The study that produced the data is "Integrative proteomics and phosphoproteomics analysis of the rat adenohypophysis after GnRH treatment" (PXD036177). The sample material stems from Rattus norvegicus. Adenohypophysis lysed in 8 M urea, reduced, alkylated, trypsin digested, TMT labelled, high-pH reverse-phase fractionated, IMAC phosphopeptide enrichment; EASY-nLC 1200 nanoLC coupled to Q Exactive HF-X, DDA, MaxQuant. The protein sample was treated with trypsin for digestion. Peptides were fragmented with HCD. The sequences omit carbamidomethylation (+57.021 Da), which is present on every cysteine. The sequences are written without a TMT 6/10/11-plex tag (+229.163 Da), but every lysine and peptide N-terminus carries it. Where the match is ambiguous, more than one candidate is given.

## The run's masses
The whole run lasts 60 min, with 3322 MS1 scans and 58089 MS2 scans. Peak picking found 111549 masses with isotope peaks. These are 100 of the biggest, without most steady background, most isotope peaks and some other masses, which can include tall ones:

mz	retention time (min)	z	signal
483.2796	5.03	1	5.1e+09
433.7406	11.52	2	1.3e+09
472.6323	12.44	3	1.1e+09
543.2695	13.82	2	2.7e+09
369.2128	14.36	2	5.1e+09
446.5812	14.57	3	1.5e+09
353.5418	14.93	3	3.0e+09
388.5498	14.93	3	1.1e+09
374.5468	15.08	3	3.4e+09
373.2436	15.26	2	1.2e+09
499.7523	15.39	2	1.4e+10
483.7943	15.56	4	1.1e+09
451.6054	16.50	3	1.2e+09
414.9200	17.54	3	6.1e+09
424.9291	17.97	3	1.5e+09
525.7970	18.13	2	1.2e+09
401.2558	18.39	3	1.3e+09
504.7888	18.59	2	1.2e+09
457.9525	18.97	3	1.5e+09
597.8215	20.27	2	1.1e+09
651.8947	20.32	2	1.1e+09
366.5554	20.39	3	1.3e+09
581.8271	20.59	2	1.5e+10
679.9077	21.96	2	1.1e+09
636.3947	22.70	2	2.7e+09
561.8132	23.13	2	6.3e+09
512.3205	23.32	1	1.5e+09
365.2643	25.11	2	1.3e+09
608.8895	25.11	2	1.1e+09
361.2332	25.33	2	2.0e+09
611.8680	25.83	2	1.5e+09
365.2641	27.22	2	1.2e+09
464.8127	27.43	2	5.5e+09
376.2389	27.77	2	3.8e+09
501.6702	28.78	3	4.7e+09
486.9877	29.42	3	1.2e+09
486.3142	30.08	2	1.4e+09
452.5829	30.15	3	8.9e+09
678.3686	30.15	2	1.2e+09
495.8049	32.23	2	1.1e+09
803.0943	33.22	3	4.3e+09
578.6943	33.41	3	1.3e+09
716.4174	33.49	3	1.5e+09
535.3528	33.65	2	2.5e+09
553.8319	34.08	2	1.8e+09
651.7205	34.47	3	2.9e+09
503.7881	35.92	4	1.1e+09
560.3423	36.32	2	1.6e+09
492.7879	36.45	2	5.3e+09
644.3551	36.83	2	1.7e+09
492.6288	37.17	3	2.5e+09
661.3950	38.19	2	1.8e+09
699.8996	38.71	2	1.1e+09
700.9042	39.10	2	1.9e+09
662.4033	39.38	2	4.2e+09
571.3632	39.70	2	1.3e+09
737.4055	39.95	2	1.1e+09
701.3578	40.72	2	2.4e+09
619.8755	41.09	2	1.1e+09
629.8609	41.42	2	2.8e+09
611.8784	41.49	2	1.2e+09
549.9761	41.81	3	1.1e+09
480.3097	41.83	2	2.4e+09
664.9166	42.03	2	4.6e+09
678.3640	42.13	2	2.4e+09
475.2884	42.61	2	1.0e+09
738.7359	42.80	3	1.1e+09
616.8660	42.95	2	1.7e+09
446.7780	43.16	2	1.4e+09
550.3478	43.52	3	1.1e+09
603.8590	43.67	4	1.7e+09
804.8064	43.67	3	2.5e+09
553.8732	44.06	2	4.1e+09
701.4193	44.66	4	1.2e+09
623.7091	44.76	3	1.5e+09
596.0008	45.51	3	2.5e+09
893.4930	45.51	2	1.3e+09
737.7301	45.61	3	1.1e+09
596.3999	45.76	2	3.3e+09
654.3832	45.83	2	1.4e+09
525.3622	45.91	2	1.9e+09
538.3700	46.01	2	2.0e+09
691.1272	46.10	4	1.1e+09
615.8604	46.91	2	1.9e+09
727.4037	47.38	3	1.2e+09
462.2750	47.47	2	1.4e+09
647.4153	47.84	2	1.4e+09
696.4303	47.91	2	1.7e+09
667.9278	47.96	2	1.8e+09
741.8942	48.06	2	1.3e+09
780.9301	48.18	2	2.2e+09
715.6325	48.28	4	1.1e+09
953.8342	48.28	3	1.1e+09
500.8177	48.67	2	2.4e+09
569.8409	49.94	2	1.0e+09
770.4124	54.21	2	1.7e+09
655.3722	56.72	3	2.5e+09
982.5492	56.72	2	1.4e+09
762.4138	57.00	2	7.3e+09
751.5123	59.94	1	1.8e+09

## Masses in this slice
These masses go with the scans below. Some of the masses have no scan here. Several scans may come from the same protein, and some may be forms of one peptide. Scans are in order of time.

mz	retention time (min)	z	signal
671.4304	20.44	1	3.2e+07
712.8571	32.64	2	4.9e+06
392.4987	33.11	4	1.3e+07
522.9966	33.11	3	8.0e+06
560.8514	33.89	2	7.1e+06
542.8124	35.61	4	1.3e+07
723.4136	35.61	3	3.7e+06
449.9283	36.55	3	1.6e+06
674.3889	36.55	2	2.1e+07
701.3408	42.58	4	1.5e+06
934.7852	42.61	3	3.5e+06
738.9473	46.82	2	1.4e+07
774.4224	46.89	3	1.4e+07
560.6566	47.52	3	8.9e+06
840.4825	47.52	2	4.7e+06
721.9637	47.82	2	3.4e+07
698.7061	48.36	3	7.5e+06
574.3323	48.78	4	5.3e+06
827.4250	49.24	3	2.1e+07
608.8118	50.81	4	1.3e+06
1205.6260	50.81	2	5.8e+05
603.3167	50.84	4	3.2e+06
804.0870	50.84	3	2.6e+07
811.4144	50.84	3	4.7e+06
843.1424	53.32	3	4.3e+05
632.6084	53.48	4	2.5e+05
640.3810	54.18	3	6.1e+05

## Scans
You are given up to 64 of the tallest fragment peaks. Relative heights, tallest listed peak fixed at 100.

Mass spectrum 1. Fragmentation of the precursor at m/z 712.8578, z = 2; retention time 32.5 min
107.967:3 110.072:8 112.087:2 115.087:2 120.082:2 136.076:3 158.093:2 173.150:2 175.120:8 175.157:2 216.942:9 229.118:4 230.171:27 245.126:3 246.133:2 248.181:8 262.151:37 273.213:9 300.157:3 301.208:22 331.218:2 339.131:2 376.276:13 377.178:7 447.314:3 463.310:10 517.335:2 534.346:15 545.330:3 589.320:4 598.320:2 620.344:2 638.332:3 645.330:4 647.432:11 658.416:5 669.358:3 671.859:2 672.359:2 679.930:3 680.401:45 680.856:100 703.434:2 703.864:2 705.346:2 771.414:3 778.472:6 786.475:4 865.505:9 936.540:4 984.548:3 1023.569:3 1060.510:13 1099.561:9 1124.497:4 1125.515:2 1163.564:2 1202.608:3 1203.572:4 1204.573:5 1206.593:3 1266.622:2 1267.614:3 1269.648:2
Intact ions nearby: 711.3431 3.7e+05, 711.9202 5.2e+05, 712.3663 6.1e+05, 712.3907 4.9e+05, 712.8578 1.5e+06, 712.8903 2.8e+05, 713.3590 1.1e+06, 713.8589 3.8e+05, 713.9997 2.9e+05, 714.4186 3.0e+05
Sequence: APFLQM[Oxidation]DDSR (prob. 99%)
Explained peaks: y1 175.120; y2 262.151; y3 377.178; y9 1124.497; b1 301.208; b3 545.330; b4 658.416; b5 786.475; b8 1163.564; y1-NH3 158.093; y2-NH3 245.126; y9-CH4SO 1060.510; b8-CH4SO 1099.561; a1 273.213; a3 517.335; precursor-CH4SO(2+) 680.856; imm(R-NH3) 112.087; imm(F) 120.082; intact tag 230.171

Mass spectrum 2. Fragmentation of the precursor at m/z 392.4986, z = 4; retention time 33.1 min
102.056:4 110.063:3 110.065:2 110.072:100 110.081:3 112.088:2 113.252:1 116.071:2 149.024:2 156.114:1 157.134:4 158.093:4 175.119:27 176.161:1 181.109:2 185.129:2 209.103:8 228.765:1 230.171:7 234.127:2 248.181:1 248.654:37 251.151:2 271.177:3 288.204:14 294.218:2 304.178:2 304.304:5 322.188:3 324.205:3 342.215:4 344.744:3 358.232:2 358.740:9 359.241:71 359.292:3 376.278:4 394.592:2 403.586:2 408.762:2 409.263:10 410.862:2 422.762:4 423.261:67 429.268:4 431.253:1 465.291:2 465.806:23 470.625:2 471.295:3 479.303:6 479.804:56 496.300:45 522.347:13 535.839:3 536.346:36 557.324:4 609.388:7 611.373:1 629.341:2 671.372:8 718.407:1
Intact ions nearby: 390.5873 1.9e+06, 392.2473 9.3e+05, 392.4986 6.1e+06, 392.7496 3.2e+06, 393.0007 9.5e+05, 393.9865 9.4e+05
Sequence: KEELLHALR (prob. 95%)
Explained peaks: y1 175.119; y2 288.204; y3 359.241; y4 496.300; y4(2+) 248.654; y5 609.388; b1(2+) 294.218; b2(2+) 358.740; b3(2+) 423.261; b4(2+) 479.804; b5(2+) 536.346; b6(3+) 403.586; y1-NH3 158.093; y2-NH3 271.177; y3-NH3 342.215; b4-NH3(2+) 471.295; int. AL-CO 157.134; int. HA-CO 181.109; int. AL 185.129; int. HA 209.103; int. LH 251.151; int. LHA 322.188; imm(E) 102.056; imm(H) 110.072; imm(R-NH3) 112.088; intact tag 230.171

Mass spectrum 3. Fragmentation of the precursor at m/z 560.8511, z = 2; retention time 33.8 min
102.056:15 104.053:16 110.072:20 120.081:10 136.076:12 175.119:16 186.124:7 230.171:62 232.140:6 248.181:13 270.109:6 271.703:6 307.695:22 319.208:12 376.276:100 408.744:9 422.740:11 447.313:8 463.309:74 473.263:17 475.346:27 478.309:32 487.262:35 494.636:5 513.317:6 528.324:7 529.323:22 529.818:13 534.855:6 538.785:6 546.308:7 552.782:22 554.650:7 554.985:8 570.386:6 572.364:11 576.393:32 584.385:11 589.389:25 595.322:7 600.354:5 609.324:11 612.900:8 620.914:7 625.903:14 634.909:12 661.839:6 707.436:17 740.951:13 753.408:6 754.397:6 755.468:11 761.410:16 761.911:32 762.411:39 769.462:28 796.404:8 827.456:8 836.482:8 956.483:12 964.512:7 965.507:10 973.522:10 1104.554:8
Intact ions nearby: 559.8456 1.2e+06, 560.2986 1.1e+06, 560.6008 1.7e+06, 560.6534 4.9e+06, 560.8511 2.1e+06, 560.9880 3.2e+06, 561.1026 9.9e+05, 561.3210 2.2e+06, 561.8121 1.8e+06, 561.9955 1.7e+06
Sequence: not identified

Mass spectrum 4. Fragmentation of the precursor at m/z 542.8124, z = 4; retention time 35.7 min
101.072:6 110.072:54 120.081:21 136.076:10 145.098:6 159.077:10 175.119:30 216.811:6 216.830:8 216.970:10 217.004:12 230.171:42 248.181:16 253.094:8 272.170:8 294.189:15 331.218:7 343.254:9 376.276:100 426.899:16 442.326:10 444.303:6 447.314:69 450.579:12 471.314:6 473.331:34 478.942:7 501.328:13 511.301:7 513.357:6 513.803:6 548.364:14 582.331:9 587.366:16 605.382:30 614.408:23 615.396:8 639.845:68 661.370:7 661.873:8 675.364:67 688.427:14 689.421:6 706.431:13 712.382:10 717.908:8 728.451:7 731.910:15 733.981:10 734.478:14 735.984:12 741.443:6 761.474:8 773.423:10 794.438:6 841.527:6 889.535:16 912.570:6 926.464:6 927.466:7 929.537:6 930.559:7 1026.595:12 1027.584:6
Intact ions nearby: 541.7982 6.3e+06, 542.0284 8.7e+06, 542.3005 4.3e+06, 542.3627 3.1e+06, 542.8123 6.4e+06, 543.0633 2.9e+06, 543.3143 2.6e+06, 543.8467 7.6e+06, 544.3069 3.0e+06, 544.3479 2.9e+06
Sequence: TLGLFQHHDAITGTAK (prob. 99%)
Explained peaks: y1 376.276; y2 447.314; y3 548.364; y4 605.382; y5 706.431; b1 331.218; b2 444.303; b3 501.328; b4 614.408; b5 761.474; b6 889.535; b7 1026.595; b7(2+) 513.803; b8(2+) 582.331; b9(2+) 639.845; b9(3+) 426.899; b10(2+) 675.364; b10(3+) 450.579; b11(2+) 731.910; y4-H2O(2+) 294.189; y5-H2O 688.427; b12-H2O(2+) 773.423; a3 473.331; int. TG 159.077; int. HD 253.094; imm(Q) 101.072; imm(H) 110.072; imm(F) 120.081; intact tag 230.171

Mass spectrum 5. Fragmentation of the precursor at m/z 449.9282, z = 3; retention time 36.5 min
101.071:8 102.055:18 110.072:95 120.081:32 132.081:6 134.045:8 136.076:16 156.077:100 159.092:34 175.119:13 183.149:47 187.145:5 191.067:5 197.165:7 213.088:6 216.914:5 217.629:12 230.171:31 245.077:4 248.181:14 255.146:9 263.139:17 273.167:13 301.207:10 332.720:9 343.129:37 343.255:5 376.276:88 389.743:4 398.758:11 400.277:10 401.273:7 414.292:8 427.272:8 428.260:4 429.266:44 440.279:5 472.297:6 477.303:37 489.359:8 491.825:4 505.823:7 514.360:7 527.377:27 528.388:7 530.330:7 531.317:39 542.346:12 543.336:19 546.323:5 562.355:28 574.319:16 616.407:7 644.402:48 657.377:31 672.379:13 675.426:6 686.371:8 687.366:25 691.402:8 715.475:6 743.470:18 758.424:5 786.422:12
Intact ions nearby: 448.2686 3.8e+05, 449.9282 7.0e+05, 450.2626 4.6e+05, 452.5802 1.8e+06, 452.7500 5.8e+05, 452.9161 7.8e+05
Sequence: AQLDEWK (prob. 99%)
Explained peaks: y1 376.276; y2 562.355; y3 691.402; b1 301.207; b2 429.266; b3 542.346; b4 657.377; b5 786.422; y2-NH3(2+) 273.167; a2 401.273; a3 514.360; a5 758.424; imm(Q) 101.071; imm(E) 102.055; imm(W) 159.092; intact tag 230.171

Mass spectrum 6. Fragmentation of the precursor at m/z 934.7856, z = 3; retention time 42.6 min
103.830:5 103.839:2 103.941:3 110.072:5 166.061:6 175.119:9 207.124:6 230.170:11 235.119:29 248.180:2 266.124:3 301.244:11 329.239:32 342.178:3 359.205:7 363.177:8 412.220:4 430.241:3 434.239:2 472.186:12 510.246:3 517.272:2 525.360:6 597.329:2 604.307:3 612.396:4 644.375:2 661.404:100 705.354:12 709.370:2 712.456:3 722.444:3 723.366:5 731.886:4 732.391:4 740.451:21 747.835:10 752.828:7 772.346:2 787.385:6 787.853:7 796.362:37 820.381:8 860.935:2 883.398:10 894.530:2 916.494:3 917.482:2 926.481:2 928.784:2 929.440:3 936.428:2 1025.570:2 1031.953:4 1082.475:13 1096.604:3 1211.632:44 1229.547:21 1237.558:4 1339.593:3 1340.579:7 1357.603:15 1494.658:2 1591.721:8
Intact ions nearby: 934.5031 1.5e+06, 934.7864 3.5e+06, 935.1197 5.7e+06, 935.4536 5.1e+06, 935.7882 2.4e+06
Sequence: VPVSQPGMADPHQFFDDTSSAPSR (prob. 99%)
Explained peaks: y1 175.119; y3 359.205; y4 430.241; y5 517.272; y6 604.307; y7 705.354; y8 820.381; y10 1082.475; y11 1229.547; y12 1357.603; y13 1494.658; y13(2+) 747.835; y14 1591.721; y14(2+) 796.362; y19(2+) 1031.953; y23(2+) 1237.558; b1 329.239; b3 525.360; b4 612.396; b5 740.451; b7 894.530; b8 1025.570; b9 1096.604; b10 1211.632; b14(2+) 860.935; y3-NH3 342.178; y12-H2O 1339.593; y12-NH3 1340.579; y14-NH3(2+) 787.853; b5-H2O 722.444; a1 301.244; a5 712.456; precursor-H2O(3+) 928.784; int. PH-CO 207.124; int. PH 235.119; int. HQ 266.124; int. PHQ 363.177; int. PVSQ 412.220; int. PGMAD 472.186; int. PHQF 510.246; int. PHQFFD 772.346; imm(H) 110.072; intact tag 230.170

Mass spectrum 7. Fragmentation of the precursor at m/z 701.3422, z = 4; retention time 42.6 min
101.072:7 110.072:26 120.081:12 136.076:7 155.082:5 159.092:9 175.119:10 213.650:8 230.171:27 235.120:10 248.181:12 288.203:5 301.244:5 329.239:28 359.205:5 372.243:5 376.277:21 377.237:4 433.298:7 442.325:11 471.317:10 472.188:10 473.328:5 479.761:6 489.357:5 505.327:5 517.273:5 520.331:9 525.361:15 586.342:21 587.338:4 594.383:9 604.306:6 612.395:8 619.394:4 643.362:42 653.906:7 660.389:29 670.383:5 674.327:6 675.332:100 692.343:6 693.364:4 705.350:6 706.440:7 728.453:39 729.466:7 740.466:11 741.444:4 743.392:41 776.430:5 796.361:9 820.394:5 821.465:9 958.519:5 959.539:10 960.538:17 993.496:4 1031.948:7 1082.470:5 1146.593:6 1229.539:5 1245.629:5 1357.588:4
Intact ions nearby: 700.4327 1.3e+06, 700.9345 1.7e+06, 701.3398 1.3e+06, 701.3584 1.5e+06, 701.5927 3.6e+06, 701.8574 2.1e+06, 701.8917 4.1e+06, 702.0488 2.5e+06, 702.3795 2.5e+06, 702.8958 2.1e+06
Same neutral mass as scan 6, at another charge and at about the same time. The peaks in common include scan 6's y6, y7, y8, y10, y11, y12, y14(2+) and y19(2+).
Sequence: VPVSQPGMADPHQFFDDTSSAPSR (prob. 99%)
Explained peaks: y1 175.119; y3 359.205; y5 517.273; y6 604.306; y7 705.350; y8 820.394; y10 1082.470; y11 1229.539; y12 1357.588; y14(2+) 796.361; y19(2+) 1031.948; b1 329.239; b3 525.361; b4 612.395; b4-H2O 594.383; a1 301.244; int. PGMAD 472.188; imm(Q) 101.072; imm(H) 110.072; imm(F) 120.081; intact tag 230.171

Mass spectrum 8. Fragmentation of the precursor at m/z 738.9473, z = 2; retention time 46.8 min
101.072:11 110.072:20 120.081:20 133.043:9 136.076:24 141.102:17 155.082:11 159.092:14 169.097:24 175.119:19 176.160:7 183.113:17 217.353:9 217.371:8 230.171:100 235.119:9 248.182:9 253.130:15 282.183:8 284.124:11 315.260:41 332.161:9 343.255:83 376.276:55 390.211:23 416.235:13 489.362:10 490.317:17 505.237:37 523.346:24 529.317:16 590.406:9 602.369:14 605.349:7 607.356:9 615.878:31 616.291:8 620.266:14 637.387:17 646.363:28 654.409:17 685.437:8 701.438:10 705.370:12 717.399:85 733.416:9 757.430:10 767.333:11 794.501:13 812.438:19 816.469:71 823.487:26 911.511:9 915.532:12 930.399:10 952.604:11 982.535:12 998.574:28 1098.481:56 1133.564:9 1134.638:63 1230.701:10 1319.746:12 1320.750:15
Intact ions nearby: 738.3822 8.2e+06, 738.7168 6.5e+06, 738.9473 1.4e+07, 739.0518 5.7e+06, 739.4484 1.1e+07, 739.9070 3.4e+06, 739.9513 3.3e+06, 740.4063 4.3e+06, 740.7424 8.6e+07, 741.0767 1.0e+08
Sequence: LPVDSVFNK (prob. 99%)
Explained peaks: y1 376.276; y2 490.317; y3 637.387; y5 823.487; y8 1134.638; b1 343.255; b4 654.409; a1 315.260; imm(F) 120.081; intact tag 230.171

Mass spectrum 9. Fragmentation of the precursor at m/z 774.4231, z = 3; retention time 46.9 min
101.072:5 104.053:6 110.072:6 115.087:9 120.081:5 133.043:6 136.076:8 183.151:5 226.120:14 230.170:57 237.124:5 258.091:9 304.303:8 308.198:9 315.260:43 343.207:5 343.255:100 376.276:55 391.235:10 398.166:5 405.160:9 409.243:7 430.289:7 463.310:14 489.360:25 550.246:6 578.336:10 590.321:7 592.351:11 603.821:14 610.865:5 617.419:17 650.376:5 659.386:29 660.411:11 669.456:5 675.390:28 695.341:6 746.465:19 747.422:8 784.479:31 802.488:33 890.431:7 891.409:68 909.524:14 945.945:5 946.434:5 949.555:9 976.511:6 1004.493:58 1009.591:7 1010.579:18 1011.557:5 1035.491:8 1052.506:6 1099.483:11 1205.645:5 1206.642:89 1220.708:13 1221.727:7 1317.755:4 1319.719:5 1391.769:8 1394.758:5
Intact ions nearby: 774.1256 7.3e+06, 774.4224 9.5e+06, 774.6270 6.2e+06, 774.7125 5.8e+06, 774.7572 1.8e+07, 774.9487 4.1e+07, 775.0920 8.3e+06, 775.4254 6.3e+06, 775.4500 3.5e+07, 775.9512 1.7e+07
Sequence: TVCGEDLPPLTYEQLK (prob. 99%)
Explained peaks: y1 376.276; y2 489.360; y3 617.419; y4 746.465; y5 909.524; y6 1010.579; y8 1220.708; y8(2+) 610.865; y9 1317.755; y9(2+) 659.386; b2 430.289; b3 590.321; b6 891.409; b7 1004.493; y9-H2O(2+) 650.376; int. LPP 308.198; int. PPLT 409.243; imm(Q) 101.072; imm(C(cam)) 133.043; imm(Y) 136.076; intact tag 230.170
Likely also present: IPCFPIESK (2+, m/z 774.95): y2 463.310; y3 592.351; y5 802.488; y6 949.555; y8 1206.642

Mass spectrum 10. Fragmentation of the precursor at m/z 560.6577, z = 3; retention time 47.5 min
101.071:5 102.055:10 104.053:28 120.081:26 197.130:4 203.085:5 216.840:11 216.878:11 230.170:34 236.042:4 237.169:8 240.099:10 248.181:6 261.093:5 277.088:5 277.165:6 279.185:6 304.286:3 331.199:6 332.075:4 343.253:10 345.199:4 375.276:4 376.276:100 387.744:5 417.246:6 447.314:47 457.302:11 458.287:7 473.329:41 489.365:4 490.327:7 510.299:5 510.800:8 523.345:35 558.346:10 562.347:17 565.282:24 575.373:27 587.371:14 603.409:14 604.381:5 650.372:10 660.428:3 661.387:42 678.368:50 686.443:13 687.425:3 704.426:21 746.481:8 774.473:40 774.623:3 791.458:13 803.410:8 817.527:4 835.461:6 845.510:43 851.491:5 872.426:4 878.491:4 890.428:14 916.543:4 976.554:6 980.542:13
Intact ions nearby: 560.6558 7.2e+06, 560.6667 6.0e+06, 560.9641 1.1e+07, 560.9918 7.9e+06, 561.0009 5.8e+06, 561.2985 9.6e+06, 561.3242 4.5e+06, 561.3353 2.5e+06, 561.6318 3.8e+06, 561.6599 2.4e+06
Sequence: LNFGLAMEQAK (prob. 99%)
Explained peaks: y1 376.276; y2 447.314; y3 575.373; y4 704.426; y5 835.461; y7(2+) 510.299; b1 343.253; b2 457.302; b4 661.387; b5 774.473; b6 845.510; b7 976.554; y3-NH3 558.346; a5 746.481; int. AM 203.085; int. ME 261.093; imm(Q) 101.071; imm(E) 102.055; imm(M) 104.053; imm(F) 120.081; intact tag 230.170

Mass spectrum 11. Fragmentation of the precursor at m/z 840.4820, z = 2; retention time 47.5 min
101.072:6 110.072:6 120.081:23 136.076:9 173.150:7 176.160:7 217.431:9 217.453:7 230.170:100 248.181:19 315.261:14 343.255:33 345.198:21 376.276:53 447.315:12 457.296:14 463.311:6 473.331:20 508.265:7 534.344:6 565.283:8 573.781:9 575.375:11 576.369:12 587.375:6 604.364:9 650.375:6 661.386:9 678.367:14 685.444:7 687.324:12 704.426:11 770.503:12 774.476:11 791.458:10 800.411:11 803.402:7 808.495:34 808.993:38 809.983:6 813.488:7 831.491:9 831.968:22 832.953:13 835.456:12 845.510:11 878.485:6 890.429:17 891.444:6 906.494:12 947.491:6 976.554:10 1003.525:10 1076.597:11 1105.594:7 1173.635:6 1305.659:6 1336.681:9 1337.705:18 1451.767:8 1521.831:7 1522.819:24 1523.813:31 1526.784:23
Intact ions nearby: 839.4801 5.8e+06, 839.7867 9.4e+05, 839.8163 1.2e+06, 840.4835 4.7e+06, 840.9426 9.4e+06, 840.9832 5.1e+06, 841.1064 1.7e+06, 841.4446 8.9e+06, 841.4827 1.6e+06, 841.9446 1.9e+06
The same neutral mass as scan 10, in a different charge state and at about the same time. Shared peaks include scan 10's b5, b6, b7, y1, y2, y3, y4 and y5.
Sequence: LNFGLAMEQAK (prob. 99%)
Explained peaks: y1 376.276; y2 447.315; y3 575.375; y4 704.426; y5 835.456; y6 906.494; y8 1076.597; y10 1337.705; b1 343.255; b2 457.296; b3 604.364; b4 661.386; b5 774.476; b6 845.510; b7 976.554; b8 1105.594; a1 315.261; a3 576.369; precursor-H2O(2+) 831.491; precursor-NH3(2+) 831.968; imm(Q) 101.072; imm(F) 120.081; intact tag 230.170

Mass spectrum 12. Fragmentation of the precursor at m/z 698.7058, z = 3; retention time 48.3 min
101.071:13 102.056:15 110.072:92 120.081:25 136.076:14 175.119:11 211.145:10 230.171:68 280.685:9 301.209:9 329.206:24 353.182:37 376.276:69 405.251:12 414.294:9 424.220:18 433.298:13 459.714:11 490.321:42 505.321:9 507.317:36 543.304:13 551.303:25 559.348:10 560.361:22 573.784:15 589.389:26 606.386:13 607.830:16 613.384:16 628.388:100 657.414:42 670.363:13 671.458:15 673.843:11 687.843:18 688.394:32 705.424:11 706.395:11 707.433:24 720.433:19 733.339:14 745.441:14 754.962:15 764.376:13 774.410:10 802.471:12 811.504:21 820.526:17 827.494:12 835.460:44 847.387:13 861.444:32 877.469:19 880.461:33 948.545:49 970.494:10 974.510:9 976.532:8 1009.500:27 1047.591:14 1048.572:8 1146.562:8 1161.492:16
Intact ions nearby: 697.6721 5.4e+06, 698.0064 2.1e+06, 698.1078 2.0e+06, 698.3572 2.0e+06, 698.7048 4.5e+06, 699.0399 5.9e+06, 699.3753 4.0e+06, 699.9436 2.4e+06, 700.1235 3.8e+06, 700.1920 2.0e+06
Sequence: VVMEFLHECMVNK (prob. 99%)
Explained peaks: y1 376.276; y2 490.321; y3 589.389; y4 720.433; y5 880.461; y6 1009.500; y7 1146.562; y7(2+) 573.784; b3 559.348; b4 688.394; b5 835.460; b6 948.545; b7(2+) 543.304; b8(2+) 607.830; b9(2+) 687.843; imm(E) 102.056; imm(H) 110.072; imm(F) 120.081; intact tag 230.171

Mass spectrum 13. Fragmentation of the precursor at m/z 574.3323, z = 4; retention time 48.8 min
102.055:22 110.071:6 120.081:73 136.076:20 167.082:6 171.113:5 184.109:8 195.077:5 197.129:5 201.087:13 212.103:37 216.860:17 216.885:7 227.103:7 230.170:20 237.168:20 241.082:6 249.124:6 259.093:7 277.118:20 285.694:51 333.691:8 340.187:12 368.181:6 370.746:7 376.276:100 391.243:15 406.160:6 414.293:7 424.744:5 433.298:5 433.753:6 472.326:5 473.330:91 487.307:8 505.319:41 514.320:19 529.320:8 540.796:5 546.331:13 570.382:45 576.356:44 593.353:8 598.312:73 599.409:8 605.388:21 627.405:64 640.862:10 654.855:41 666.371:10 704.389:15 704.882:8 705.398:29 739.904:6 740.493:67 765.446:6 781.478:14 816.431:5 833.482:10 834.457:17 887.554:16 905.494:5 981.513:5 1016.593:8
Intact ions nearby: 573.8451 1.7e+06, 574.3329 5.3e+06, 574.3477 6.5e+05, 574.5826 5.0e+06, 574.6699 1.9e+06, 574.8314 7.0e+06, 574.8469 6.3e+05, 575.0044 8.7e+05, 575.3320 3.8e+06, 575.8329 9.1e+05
Sequence: GLEHVTVDDLVAEITPK (prob. 99%)
Explained peaks: y1 376.276; y2 473.330; y2(2+) 237.168; b3 529.320; b4 666.371; b4(2+) 333.691; b5 765.446; b6(2+) 433.753; b8(2+) 540.796; b9(2+) 598.312; b10(2+) 654.855; b11(2+) 704.389; b12(2+) 739.904; b6-H2O(2+) 424.744; imm(E) 102.055; imm(H) 110.071; intact tag 230.170
Likely also present: NIGILFEEAEK (3+, m/z 574.34): y2 505.319; b3 514.320; y3 576.356; b4 627.405; y4 705.398; b6 887.554; y6 981.513; b7 1016.593

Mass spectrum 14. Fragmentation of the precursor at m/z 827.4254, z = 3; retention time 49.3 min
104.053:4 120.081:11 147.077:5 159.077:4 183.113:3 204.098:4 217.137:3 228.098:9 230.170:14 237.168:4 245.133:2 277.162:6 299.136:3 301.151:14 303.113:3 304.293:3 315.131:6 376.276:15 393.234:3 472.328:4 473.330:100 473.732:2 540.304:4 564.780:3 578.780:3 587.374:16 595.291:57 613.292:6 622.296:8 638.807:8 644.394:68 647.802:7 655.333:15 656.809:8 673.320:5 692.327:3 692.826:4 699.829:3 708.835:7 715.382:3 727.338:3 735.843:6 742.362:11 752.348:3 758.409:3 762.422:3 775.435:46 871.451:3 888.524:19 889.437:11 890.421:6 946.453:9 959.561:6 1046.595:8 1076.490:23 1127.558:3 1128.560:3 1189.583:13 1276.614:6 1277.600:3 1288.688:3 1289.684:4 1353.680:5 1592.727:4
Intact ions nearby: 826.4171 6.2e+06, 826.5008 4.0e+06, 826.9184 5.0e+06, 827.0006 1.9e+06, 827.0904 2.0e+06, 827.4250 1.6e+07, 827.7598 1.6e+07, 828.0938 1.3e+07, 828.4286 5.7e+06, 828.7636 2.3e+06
Sequence: none found

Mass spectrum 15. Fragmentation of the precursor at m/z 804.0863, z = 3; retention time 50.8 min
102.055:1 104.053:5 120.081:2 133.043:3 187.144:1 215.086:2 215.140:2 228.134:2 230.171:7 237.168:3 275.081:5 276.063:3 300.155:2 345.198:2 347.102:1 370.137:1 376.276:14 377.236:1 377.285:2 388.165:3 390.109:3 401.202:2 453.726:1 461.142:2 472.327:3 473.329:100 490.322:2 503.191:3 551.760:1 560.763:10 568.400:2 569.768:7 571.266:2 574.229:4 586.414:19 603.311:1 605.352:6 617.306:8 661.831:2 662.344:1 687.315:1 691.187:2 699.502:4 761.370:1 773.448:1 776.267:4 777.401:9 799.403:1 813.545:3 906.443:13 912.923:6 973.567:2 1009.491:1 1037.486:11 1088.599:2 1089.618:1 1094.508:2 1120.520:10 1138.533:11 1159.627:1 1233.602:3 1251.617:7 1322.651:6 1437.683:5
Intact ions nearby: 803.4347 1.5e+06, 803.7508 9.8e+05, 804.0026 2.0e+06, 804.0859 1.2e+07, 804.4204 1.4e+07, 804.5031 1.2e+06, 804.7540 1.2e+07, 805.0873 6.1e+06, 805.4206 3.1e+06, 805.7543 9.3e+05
Sequence: FLDGDEMTLADCNLLPK (prob. 99%)
Explained peaks: y1 376.276; y2 473.329; y2(2+) 237.168; y3 586.414; y4 699.502; y5 813.545; y6 973.567; y7 1088.599; y8 1159.627; b1 377.236; b2 490.322; b3 605.352; b5 777.401; b6 906.443; b7 1037.486; b8 1138.533; b9 1251.617; b10 1322.651; b11 1437.683; y3-H2O 568.400; b8-H2O 1120.520; b9-H2O 1233.602; a7 1009.491; int. TL-CO 187.144; int. TL 215.140; int. NL 228.134; int. CN 275.081; int. DC 276.063; int. LAD 300.155; int. ADC 347.102; int. CNL 388.165; int. DCN 390.109; int. TLAD 401.202; int. DCNL 503.191; imm(E) 102.055; imm(M) 104.053; imm(F) 120.081; imm(C(cam)) 133.043; intact tag 230.171

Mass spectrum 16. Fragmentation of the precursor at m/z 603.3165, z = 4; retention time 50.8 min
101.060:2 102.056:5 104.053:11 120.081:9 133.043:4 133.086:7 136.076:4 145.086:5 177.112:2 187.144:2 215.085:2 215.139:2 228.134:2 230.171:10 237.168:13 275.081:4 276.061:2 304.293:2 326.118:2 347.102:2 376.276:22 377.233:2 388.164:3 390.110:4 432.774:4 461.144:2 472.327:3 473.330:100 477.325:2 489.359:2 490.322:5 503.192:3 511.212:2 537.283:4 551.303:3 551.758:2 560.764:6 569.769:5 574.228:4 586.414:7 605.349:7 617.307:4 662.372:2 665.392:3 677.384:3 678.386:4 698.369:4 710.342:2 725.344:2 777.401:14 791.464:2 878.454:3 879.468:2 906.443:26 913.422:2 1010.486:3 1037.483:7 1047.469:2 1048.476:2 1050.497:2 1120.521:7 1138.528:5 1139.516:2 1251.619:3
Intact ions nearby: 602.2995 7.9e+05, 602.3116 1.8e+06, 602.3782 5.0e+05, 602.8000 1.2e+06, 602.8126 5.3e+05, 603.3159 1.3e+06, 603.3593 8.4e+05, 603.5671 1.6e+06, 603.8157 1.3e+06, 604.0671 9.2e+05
The same neutral mass as scan 15, at another charge and at about the same time. Recurring here: that scan's b6, b7, b8, b9, y1, y2, y2(2+) and y3.
Sequence: FLDGDEMTLADCNLLPK (prob. 99%)
Explained peaks: y1 376.276; y2 473.330; y2(2+) 237.168; y3 586.414; b2 490.322; b3 605.349; b4 662.372; b5 777.401; b6 906.443; b7 1037.483; b8 1138.528; b9 1251.619; y10-H2O(2+) 678.386; b8-H2O 1120.521; int. TL-CO 187.144; int. TL 215.139; int. NL 228.134; int. CN 275.081; int. ADC 347.102; int. CNL 388.164; int. DCN 390.110; int. ADCN 461.144; int. DCNL 503.192; imm(E) 102.056; imm(M) 104.053; imm(F) 120.081; imm(C(cam)) 133.043; intact tag 230.171

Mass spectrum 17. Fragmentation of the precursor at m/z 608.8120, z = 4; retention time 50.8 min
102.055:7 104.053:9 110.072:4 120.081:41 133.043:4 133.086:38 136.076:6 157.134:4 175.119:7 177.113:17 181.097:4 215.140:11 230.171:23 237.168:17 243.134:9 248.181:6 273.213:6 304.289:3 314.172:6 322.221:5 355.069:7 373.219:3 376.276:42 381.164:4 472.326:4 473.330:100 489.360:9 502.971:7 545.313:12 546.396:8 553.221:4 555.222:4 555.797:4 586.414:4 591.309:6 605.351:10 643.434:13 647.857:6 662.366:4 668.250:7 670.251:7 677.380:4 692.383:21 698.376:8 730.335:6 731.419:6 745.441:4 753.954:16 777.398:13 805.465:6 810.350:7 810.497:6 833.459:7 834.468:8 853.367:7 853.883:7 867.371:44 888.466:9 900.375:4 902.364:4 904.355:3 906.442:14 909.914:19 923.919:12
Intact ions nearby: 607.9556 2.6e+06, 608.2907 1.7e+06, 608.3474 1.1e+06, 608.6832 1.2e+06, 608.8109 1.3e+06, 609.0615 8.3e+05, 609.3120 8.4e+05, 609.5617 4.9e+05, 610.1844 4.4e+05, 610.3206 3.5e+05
Compared with scan 15, this peptide measures about 21.98 Da heavier. Recurring here: scan 15's b3, b5, b6, y1, y2, y2(2+) and y3.
Sequence: FLDGDEMTLADCNLLPK with a sodium ion in place of a proton (+21.982 Da); the site is not settled (prob. 90%)
Explained peaks: y1 376.276; y2 473.330; y2(2+) 237.168; y3 586.414; y7(2+) 555.797; y8(2+) 591.309; y9(2+) 647.857; y10(2+) 698.376; b3 605.351; b4 662.366; b5 777.398; b6 906.442; imm(E) 102.055; imm(M) 104.053; imm(F) 120.081; imm(C(cam)) 133.043; intact tag 230.171

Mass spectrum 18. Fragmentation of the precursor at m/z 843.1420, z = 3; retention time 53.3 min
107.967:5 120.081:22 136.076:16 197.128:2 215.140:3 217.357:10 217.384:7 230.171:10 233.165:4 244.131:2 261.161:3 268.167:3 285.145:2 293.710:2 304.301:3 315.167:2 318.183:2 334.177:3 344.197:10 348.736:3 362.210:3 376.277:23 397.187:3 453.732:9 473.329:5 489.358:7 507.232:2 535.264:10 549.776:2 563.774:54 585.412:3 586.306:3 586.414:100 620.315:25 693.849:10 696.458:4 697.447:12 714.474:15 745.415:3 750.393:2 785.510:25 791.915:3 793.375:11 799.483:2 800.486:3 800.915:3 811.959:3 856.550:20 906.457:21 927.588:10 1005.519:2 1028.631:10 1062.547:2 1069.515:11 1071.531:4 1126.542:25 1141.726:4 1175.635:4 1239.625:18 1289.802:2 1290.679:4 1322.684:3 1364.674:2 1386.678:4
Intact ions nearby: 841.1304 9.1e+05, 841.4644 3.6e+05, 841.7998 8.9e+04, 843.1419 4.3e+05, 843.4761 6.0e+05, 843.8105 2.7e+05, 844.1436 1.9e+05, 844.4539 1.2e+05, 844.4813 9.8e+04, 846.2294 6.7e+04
Sequence: M[Oxidation]GGSSGALYGLFLTAAAQPLK (prob. 99%)
Explained peaks: y1 376.277; y2 489.358; y3 586.414; y3(2+) 293.710; y4 714.474; y5 785.510; y6 856.550; y7 927.588; y8 1028.631; y9 1141.726; b7 793.375; b8 906.457; b9 1069.515; b10 1126.542; b11 1239.625; y4-H2O 696.458; y4-NH3 697.447; b9-CH4SO 1005.519; b10-CH4SO 1062.547; b11-CH4SO 1175.635; int. LT-H2O 197.128; int. LT 215.140; int. LF-CO 233.165; int. TAA 244.131; int. LF 261.161; int. TAAA 315.167; int. GLF 318.183; int. LYG 334.177; int. FLT-H2O 344.197; int. FLT 362.210; imm(F) 120.081; imm(Y) 136.076; intact tag 230.171

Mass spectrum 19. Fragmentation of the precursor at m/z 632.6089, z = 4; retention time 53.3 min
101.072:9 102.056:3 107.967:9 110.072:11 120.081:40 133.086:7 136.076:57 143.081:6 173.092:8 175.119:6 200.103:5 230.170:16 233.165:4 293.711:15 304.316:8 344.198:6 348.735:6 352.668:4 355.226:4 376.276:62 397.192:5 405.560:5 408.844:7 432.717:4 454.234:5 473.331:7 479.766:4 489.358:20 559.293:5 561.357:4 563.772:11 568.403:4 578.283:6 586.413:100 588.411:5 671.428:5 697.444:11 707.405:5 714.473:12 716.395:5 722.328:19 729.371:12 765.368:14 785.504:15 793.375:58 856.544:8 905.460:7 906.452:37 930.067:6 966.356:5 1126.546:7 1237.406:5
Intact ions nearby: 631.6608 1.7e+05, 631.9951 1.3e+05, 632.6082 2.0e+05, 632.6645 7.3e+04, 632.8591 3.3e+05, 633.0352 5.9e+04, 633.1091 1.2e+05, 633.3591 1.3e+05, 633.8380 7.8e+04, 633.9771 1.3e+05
The same neutral mass as scan 18, at another charge and at about the same time. Recurring here: scan 18's b10, y1, y2, y3, y3(2+), y4, y5 and y6.
Sequence: M[Oxidation]GGSSGALYGLFLTAAAQPLK (prob. 99%)
Explained peaks: y1 376.276; y2 489.358; y3 586.413; y3(2+) 293.711; y4 714.473; y5 785.504; y6 856.544; b4 578.283; b6 722.328; b7 793.375; b8 906.452; b10 1126.546; y3-H2O 568.403; y4-NH3 697.444; b7-CH4SO 729.371; int. AA 143.081; int. TA 173.092; int. AQ 200.103; imm(Q) 101.072; imm(F) 120.081; imm(Y) 136.076; intact tag 230.170

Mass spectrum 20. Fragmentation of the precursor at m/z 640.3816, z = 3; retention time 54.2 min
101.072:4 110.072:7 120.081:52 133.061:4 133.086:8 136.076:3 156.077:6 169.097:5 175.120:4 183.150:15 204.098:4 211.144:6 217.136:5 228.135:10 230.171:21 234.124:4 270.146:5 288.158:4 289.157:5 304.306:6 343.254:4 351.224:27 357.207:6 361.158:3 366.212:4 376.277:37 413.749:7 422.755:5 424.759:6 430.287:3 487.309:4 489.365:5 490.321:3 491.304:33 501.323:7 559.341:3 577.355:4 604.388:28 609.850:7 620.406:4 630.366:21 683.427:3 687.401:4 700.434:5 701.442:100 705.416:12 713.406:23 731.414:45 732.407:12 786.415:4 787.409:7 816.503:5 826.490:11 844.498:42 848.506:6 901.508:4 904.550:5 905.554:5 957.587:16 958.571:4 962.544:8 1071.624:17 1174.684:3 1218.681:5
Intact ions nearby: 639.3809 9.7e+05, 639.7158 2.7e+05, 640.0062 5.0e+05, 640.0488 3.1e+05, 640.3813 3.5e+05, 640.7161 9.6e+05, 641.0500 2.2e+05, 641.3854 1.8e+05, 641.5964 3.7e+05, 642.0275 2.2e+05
Sequence: SLAETLLNFPLDK (prob. 99%)
Explained peaks: y1 376.277; y2 491.304; y3 604.388; y4 701.442; y4(2+) 351.224; y5 848.506; y5(2+) 424.759; y6 962.544; b2 430.287; b3 501.323; b4 630.366; b5 731.414; b6 844.498; b7 957.587; b8 1071.624; b9 1218.681; y4-H2O 683.427; b5-H2O 713.406; b6-H2O 826.490; a6 816.503; int. PL-CO 183.150; int. PL 211.144; int. LN 228.135; imm(F) 120.081; intact tag 230.171

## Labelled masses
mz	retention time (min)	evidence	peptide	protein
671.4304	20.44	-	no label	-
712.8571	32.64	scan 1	APFLQM[Oxidation]DDSR	Man2a2
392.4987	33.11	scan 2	KEELLHALR	Exd2
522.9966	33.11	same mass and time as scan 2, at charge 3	KEELLHALR	Exd2
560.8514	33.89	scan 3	no label	-
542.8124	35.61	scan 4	TLGLFQHHDAITGTAK	Man2a2
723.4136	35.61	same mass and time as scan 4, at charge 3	TLGLFQHHDAITGTAK	Man2a2
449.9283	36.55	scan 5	AQLDEWK	Rbm25
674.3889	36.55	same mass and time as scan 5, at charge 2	AQLDEWK	Rbm25
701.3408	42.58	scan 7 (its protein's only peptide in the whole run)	VPVSQPGMADPHQFFDDTSSAPSR	Yif1b (rests on one peptide)
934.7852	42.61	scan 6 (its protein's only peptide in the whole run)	VPVSQPGMADPHQFFDDTSSAPSR	Yif1b (rests on one peptide)
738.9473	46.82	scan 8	LPVDSVFNK	Rbm25
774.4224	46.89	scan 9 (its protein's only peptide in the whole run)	TVCGEDLPPLTYEQLK	Cyp51a1 (rests on one peptide)
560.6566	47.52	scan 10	LNFGLAMEQAK	Tkfc
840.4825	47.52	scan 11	LNFGLAMEQAK	Tkfc
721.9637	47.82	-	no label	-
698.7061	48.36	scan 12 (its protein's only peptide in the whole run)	VVMEFLHECMVNK	Zfp326 (rests on one peptide)
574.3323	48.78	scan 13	GLEHVTVDDLVAEITPK	Eny2
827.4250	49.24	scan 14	no label	-
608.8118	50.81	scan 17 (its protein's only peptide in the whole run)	FLDGDEMTLADCNLLPK, carrying a sodium ion in place of a proton (+21.982 Da) at an undetermined site	Clic4 (rests on one peptide)
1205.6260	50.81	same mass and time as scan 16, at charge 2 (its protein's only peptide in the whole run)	FLDGDEMTLADCNLLPK	Clic4 (rests on one peptide)
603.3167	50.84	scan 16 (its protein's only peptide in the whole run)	FLDGDEMTLADCNLLPK	Clic4 (rests on one peptide)
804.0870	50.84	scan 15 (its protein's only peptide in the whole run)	FLDGDEMTLADCNLLPK	Clic4 (rests on one peptide)
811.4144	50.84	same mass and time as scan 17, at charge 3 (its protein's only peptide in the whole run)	FLDGDEMTLADCNLLPK and a sodium ion in place of a proton (+21.982 Da), position not fixed by the fragments	Clic4 (rests on one peptide)
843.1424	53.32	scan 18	M[Oxidation]GGSSGALYGLFLTAAAQPLK	Tkfc
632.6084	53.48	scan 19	M[Oxidation]GGSSGALYGLFLTAAAQPLK	Tkfc
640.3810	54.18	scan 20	SLAETLLNFPLDK	Exd2

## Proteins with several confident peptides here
- Scans 1 and 4: 2 peptides of Alpha-mannosidase (Man2a2, A0A0G2JWG1). These scans cover residues 562-577 and 620-629 of its 1175 residues.
- Scans 2 and 20: 2 peptides of Exonuclease 3'-5' domain-containing protein 2 (Exd2, B2GUW4). These scans cover residues 236-248 and 547-555 of its 648 residues.
- Scans 5 and 8: 2 peptides of RNA-binding protein 25 (Rbm25, A0A8I6GMR5). These scans cover residues 186-192 and 701-709 of its 855 residues.
- Scans 10, 11, 18 and 19: 2 peptides of Triokinase/FMN cyclase (Tkfc, Q4KLZ6). These scans cover residues 116-126 and 443-463 of its 578 residues.